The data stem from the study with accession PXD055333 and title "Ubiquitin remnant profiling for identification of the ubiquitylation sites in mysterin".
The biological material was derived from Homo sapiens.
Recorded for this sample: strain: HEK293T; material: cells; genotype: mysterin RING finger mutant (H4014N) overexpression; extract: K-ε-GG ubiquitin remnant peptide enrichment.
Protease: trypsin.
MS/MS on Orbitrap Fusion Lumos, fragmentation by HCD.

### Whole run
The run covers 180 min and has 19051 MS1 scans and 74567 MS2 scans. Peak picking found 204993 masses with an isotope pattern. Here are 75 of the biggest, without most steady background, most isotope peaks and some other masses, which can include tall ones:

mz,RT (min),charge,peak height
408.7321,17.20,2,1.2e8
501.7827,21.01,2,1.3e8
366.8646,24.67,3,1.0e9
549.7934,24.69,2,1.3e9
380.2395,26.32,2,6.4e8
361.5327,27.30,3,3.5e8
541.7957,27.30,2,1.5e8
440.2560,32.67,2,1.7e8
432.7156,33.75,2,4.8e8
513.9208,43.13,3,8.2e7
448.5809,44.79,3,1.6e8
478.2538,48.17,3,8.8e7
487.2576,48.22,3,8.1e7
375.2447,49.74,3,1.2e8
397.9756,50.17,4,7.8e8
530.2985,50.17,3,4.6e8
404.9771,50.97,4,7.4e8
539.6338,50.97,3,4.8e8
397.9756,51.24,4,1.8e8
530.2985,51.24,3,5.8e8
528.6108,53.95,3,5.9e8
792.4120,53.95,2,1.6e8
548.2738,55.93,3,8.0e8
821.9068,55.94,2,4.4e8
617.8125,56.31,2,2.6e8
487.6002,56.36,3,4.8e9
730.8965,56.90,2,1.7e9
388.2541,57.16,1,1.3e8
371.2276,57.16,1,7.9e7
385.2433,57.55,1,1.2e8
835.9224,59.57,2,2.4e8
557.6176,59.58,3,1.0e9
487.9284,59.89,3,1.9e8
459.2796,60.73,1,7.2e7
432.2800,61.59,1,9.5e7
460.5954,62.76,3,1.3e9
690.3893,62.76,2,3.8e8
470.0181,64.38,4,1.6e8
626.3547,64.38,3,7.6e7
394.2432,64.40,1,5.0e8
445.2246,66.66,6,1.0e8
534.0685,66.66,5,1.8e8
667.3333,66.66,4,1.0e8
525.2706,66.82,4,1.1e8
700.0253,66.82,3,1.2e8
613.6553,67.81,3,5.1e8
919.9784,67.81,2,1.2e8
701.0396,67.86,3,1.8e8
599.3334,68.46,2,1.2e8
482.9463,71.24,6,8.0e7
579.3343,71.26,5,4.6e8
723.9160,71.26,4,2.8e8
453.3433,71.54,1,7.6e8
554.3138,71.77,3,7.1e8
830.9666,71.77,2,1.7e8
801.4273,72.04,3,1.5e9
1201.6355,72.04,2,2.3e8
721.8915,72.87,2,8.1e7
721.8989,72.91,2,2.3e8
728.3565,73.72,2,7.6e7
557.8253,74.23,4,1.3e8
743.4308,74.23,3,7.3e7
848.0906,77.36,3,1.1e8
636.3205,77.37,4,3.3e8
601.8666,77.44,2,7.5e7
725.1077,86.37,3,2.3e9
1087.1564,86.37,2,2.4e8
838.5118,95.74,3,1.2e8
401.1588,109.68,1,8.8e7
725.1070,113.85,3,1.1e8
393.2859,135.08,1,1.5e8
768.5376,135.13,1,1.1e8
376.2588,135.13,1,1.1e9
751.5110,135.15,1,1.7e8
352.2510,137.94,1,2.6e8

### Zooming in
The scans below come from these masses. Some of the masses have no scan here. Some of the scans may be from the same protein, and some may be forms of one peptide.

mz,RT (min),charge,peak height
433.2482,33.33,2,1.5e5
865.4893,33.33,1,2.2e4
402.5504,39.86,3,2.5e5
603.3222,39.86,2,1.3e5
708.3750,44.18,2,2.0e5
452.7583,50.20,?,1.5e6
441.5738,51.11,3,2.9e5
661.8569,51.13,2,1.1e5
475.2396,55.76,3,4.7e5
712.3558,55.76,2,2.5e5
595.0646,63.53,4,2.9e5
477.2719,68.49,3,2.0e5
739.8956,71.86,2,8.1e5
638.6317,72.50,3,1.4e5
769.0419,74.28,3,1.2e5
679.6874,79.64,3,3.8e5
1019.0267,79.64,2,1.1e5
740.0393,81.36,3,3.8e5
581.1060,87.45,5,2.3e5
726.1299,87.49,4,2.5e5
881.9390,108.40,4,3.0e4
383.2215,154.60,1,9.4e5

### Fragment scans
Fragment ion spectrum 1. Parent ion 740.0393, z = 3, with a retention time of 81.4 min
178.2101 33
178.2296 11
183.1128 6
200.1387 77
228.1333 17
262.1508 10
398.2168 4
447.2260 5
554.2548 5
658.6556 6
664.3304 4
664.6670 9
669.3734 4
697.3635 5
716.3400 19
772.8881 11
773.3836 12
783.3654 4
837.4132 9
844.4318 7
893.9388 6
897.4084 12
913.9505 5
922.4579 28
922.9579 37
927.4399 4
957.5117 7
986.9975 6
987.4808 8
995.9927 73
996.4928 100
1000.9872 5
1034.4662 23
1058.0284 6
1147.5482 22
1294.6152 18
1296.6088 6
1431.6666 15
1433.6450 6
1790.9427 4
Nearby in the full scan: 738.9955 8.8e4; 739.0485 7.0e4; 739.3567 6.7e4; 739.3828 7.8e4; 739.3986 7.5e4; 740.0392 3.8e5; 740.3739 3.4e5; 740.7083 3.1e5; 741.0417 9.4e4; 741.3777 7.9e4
Candidate peptides:
- MATARTFGPEREAEPAKEAR (confidence 55%)
From: Nischarin (NISCH, Q9Y2I1), if the peptide is right
Peak assignments: 844.4318 is y15 2+, 913.9505 is b17-NH3 2+, 922.4579 is b17 2+, 922.9579 is b17 2+ 13C, 986.9975 is b18 2+

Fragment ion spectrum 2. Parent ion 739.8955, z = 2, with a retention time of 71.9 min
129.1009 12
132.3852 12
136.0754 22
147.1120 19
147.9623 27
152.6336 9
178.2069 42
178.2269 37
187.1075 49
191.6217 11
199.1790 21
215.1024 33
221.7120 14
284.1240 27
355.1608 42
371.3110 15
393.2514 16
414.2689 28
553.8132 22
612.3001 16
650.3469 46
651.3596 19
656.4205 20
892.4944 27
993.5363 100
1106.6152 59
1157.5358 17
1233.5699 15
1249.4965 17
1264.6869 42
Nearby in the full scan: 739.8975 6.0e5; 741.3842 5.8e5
Candidate peptides:
- DVSALTK[GG]AADFVK (confidence 99%)
From: RNA-binding protein PNO1 (PNO1, Q9NRX1)
Peak assignments: 129.1009 is y1-H2O, 147.1120 is y1, 187.1075 is a2, 215.1024 is b2, 284.1240 is b3-H2O, 355.1608 is b4-H2O, 393.2514 is y3, 553.8132 is y9 2+, 650.3469 is y6, 892.4944 is y7, 993.5363 is y8, 1106.6152 is y9, 1264.6869 is y11

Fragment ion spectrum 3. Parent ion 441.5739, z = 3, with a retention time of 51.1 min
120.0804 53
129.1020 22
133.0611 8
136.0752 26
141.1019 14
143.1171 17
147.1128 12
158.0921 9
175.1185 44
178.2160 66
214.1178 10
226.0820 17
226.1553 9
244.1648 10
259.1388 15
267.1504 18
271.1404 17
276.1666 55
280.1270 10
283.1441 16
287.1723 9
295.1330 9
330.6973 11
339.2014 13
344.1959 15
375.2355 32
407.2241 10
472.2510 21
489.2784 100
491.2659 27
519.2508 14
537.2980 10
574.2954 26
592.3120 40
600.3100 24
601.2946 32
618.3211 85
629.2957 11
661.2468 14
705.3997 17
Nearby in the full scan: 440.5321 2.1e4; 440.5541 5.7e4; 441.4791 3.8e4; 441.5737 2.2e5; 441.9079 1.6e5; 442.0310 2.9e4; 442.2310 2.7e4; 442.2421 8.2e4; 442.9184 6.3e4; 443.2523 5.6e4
Candidate peptides:
- TK[GG]FTIENVTR (confidence 99%)
From: RNA-binding protein PNO1 (PNO1, Q9NRX1)
Peak assignments: 120.0804 is F immonium, 158.0921 is y1-NH3, 175.1185 is y1, 214.1178 is int. NV, 259.1388 is y2-NH3, 276.1666 is y2, 344.1959 is b2, 375.2355 is y3, 472.2510 is y4-NH3, 489.2784 is y4, 491.2659 is b3, 574.2954 is b4-H2O, 592.3120 is b4, 600.3100 is y5-H2O, 601.2946 is y5-NH3, 618.3211 is y5, 705.3997 is b5

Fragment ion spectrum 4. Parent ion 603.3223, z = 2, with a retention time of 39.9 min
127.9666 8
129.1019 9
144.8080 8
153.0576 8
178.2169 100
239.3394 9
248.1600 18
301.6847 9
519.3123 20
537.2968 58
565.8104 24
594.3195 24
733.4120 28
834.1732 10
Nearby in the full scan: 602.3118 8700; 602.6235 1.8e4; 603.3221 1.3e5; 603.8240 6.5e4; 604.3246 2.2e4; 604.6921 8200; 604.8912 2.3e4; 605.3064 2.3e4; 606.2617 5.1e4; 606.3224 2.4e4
Candidate peptides:
- ETK[GG]DVSALTK (confidence 90%)
From: RNA-binding protein PNO1 (PNO1, Q9NRX1)
Peak assignments: 129.1019 is y1-H2O, 248.1600 is y2, 519.3123 is y5, 594.3195 is prec-H2O 2+, 733.4120 is y7

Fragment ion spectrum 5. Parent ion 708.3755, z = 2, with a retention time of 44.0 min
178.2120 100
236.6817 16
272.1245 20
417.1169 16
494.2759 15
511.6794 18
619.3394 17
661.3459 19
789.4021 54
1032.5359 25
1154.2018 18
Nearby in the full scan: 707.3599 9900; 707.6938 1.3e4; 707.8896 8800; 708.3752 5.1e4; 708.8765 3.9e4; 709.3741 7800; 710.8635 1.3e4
Candidate peptides:
- AEALK[GG]QGNAIMR (confidence 90%)
From: Nuclear pore complex protein Nup107 (NUP107, P57740)
Peak assignments: 272.1245 is b3, 661.3459 is y6, 789.4021 is y7

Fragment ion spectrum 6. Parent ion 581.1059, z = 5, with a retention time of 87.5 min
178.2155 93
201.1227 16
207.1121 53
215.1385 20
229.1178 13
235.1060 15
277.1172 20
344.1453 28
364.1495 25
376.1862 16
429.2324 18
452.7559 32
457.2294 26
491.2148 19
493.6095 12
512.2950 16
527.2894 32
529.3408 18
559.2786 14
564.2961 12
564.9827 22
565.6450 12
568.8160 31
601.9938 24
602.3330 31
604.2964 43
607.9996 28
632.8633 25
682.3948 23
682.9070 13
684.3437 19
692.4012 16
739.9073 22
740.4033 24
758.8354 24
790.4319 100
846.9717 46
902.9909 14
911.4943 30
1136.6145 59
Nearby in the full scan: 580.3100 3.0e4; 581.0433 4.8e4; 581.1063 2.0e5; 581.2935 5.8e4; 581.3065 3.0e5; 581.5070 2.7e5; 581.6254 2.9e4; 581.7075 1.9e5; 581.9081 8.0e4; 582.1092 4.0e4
Candidate peptides:
- LDDLFLESFEITDVKPLK[GG]GDHLSR (confidence 99%)
From: RNA-binding protein PNO1 (PNO1, Q9NRX1)
Peak assignments: 201.1227 is a2, 207.1121 is int. SF-CO, 215.1385 is int. IT, 229.1178 is b2, 235.1060 is int. SF, 277.1172 is int. FE, 344.1453 is b3, 364.1495 is int. ESF, 376.1862 is int. DLF, 429.2324 is a4, 457.2294 is b4, 491.2148 is int. DDLF, 493.6095 is y12 3+, 512.2950 is y4, 527.2894 is y13 3+, 564.9827 is y14 3+, 568.8160 is y9 2+, 604.2964 is b5, 607.9996 is y15 3+, 632.8633 is y10 2+, 682.3948 is y11 2+, 684.3437 is y6, 739.9073 is y12 2+, 740.4033 is y12 2+ 13C, 790.4319 is y13 2+, 846.9717 is y14 2+, 902.9909 is y15-NH3 2+, 911.4943 is y15 2+, 1136.6145 is y9

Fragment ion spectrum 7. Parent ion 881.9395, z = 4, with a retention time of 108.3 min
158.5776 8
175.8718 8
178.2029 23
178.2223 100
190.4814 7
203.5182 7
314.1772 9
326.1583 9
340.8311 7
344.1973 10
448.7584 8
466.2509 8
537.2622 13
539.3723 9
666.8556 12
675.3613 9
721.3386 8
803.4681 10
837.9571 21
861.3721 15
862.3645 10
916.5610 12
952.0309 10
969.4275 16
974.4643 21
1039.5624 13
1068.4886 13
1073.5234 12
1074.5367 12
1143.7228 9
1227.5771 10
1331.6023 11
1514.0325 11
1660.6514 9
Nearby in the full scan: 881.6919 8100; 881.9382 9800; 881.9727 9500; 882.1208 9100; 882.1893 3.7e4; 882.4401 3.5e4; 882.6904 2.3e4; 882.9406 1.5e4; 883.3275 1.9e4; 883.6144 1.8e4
Candidate peptides:
- HSSSTVFDLVEEYENIC[Carbamidomethyl]GSQVNILSK[GG]IVSR (confidence 60%)
From: Nuclear pore complex protein Nup107 (NUP107, P57740), if the peptide is right
Peak assignments: 344.1973 is y3-NH3, 537.2622 is b10 2+, 803.4681 is y6, 837.9571 is y14 2+, 861.3721 is b8, 916.5610 is y7, 974.4643 is b9, 1073.5234 is b10, 1331.6023 is b12

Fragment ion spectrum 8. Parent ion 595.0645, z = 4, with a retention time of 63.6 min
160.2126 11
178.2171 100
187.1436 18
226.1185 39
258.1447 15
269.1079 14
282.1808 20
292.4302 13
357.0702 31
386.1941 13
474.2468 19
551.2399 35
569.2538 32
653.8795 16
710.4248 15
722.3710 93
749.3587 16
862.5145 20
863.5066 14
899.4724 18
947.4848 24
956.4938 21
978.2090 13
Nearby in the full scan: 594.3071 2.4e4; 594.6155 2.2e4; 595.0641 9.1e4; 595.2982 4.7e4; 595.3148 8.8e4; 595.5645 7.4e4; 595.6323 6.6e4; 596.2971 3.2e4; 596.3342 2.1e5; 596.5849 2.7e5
Candidate peptides:
- HMNSVPQK[GG]PALIPQPTFTEK (confidence 60%)
From: Nuclear pore complex protein Nup107 (NUP107, P57740), if the peptide is right
Peak assignments: 258.1447 is y2-H2O, 269.1079 is b2, 282.1808 is int. PAL, 474.2468 is y8 2+, 551.2399 is b5-H2O, 569.2538 is b5, 722.3710 is y6, 947.4848 is y8

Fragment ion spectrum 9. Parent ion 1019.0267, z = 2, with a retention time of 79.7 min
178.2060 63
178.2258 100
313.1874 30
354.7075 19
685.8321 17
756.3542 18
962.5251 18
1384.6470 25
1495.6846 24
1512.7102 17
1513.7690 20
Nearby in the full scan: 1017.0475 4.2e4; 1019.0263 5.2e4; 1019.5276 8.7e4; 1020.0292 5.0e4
Candidate peptides:
- ALQLVQFDC[Carbamidomethyl]SPELFK[GG]K (confidence 85%)
- ALQLVQFDC[Carbamidomethyl]SPELFKK[GG] (confidence 5%)
From: E3 SUMO-protein ligase PIAS4 (PIAS4, Q8N2W9)
Peak assignments for the leading candidate: 313.1874 is b3, 962.5251 is y7, 1384.6470 is y10, 1495.6846 is y11-NH3, 1512.7102 is y11

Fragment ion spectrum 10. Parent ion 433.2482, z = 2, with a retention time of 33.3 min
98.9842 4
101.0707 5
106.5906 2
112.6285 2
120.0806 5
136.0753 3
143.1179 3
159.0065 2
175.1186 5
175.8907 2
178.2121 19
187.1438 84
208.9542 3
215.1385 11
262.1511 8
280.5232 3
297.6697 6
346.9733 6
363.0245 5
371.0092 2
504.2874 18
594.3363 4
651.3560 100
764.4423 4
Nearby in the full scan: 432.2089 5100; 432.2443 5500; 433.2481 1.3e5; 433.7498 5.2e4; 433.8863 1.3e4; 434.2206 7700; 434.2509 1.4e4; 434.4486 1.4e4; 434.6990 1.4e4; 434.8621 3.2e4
Candidate peptides:
- TIGVK[GG]HP (confidence 85%)
From: E3 SUMO-protein ligase PIAS4 (PIAS4, Q8N2W9)
Peak assignments: 187.1438 is a2, 215.1385 is b2, 297.6697 is y4 2+, 594.3363 is y4, 651.3560 is y5, 764.4423 is y6

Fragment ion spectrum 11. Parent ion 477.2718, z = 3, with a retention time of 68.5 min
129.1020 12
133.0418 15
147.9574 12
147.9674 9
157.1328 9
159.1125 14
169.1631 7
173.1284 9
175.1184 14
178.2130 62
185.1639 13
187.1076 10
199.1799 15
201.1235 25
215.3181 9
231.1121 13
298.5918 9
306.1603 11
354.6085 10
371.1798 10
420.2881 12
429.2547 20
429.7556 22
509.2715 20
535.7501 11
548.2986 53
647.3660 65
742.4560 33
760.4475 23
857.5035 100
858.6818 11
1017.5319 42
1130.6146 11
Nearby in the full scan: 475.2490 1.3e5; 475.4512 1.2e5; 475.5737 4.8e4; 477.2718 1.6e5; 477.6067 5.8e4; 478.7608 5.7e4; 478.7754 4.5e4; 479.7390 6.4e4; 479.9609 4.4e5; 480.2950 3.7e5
Candidate peptides:
- VSLIC[Carbamidomethyl]PLVK[GG]MR (confidence 99%)
From: E3 SUMO-protein ligase PIAS4 (PIAS4, Q8N2W9)
Peak assignments: 133.0418 is C(cam) immonium, 159.1125 is a2, 173.1284 is int. SL-CO, 175.1184 is y1, 187.1076 is b2, 201.1235 is int. SL, 306.1603 is y2, 429.2547 is y6 2+, 509.2715 is y7 2+, 548.2986 is y3, 647.3660 is y4, 760.4475 is y5, 857.5035 is y6, 1017.5319 is y7, 1130.6146 is y8

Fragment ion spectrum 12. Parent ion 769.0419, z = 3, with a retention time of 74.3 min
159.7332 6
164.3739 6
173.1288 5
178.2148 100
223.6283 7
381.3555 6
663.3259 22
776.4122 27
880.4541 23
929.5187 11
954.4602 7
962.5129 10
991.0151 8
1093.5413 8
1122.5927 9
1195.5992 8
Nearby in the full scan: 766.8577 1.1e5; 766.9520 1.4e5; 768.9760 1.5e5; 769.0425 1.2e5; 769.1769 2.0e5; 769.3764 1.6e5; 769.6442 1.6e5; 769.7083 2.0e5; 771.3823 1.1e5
Candidate peptides:
- DAPLC[Carbamidomethyl]K[GG]QEGVMSVLTVC[Carbamidomethyl]QR (confidence 60%)
From: Pericentrin (PCNT, O95613), if the peptide is right
Peak assignments: 663.3259 is y5, 776.4122 is y6, 962.5129 is y8, 1093.5413 is y9

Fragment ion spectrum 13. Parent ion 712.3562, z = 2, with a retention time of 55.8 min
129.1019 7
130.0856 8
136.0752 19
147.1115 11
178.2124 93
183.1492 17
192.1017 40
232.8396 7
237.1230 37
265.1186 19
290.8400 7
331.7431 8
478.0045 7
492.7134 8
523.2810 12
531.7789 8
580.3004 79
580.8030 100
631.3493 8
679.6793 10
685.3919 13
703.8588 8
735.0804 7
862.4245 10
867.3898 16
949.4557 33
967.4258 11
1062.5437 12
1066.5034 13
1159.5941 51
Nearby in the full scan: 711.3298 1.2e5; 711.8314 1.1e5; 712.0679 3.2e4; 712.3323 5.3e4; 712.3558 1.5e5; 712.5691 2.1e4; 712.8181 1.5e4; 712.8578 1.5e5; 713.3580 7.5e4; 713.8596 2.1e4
Candidate peptides:
- YTPLK[GG]ENWMK (confidence 90%)
From: RNA-binding protein PNO1 (PNO1, Q9NRX1)
Peak assignments: 129.1019 is y1-H2O, 130.0856 is y1-NH3, 136.0752 is Y immonium, 147.1115 is y1, 237.1230 is a2, 265.1186 is b2, 531.7789 is y7 2+, 580.3004 is y8 2+, 580.8030 is y8 2+ 13C, 949.4557 is y6, 1062.5437 is y7, 1159.5941 is y8

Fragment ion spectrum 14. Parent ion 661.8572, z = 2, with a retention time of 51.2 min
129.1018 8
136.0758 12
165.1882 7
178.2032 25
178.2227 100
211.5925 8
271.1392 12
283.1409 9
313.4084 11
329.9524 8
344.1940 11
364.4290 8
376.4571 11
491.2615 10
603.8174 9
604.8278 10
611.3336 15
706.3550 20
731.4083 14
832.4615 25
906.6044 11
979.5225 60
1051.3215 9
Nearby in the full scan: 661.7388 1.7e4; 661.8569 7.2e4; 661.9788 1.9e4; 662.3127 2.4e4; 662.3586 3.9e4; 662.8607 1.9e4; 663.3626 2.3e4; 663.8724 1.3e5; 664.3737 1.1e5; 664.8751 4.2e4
Candidate peptides:
- TK[GG]FTIENVTR (confidence 90%)
From: RNA-binding protein PNO1 (PNO1, Q9NRX1)
Peak assignments: 344.1940 is b2, 491.2615 is b3, 611.3336 is y9 2+, 731.4083 is y6, 832.4615 is y7, 979.5225 is y8

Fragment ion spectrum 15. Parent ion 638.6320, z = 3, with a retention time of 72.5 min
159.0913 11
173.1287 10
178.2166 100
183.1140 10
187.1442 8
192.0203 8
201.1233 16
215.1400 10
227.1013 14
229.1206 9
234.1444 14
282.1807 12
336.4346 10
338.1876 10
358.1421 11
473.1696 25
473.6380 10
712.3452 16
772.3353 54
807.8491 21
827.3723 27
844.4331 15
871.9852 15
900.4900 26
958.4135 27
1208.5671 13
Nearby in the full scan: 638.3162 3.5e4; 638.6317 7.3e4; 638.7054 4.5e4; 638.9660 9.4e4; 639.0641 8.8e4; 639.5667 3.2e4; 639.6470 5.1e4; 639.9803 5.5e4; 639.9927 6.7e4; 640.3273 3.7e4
Candidate peptides:
- LSVAPEMDIMDYC[Carbamidomethyl]K[GG]K (confidence 85%)
- LSVAPEMDIMDYC[Carbamidomethyl]KK[GG] (confidence 5%)
From: Ubiquitin thioesterase otulin (OTULIN, Q96BN8)
Peak assignments for the leading candidate: 173.1287 is a2, 183.1140 is b2-H2O, 201.1233 is b2, 282.1807 is b3-H2O, 358.1421 is int. PEM, 473.1696 is int. PEMD, 712.3452 is y4, 772.3353 is y11 2+, 807.8491 is y12 2+, 827.3723 is y5, 958.4135 is y6

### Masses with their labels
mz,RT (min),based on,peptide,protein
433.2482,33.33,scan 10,TIGVK[GG]HP,PIAS4
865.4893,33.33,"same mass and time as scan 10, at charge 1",TIGVK[GG]HP,PIAS4
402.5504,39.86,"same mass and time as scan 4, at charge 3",ETK[GG]DVSALTK,PNO1
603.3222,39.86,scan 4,ETK[GG]DVSALTK,PNO1
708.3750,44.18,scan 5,AEALK[GG]QGNAIMR,NUP107
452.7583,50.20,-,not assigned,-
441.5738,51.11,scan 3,TK[GG]FTIENVTR,PNO1
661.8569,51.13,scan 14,TK[GG]FTIENVTR,PNO1
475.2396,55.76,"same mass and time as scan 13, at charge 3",YTPLK[GG]ENWMK,PNO1
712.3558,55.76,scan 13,YTPLK[GG]ENWMK,PNO1
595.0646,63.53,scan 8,HMNSVPQK[GG]PALIPQPTFTEK (uncertain),"NUP107, if the peptide is right"
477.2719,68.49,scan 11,VSLIC[Carbamidomethyl]PLVK[GG]MR,PIAS4
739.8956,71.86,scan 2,DVSALTK[GG]AADFVK,PNO1
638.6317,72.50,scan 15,LSVAPEMDIMDYC[Carbamidomethyl]K[GG]K (site uncertain),OTULIN
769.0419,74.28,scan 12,DAPLC[Carbamidomethyl]K[GG]QEGVMSVLTVC[Carbamidomethyl]QR (uncertain),"PCNT, if the peptide is right"
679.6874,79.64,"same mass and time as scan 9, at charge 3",ALQLVQFDC[Carbamidomethyl]SPELFK[GG]K (site uncertain),PIAS4
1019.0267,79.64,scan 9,ALQLVQFDC[Carbamidomethyl]SPELFK[GG]K (site uncertain),PIAS4
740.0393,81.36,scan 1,MATARTFGPEREAEPAKEAR (uncertain),"NISCH, if the peptide is right"
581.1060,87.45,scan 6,LDDLFLESFEITDVKPLK[GG]GDHLSR,PNO1
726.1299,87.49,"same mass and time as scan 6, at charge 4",LDDLFLESFEITDVKPLK[GG]GDHLSR,PNO1
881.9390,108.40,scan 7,HSSSTVFDLVEEYENIC[Carbamidomethyl]GSQVNILSK[GG]IVSR (uncertain),"NUP107, if the peptide is right"
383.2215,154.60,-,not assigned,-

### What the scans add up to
- Scans 2, 3, 4, 6, 13 and 14: 5 peptides of RNA-binding protein PNO1 (PNO1, Q9NRX1). These scans cover residues 85-94, 123-138, 155-178 and 190-199 of its 252 residues.
- Scans 9, 10 and 11: 3 peptides of E3 SUMO-protein ligase PIAS4 (PIAS4, Q8N2W9). These scans cover residues 42-57, 290-296 and 322-332 of its 510 residues.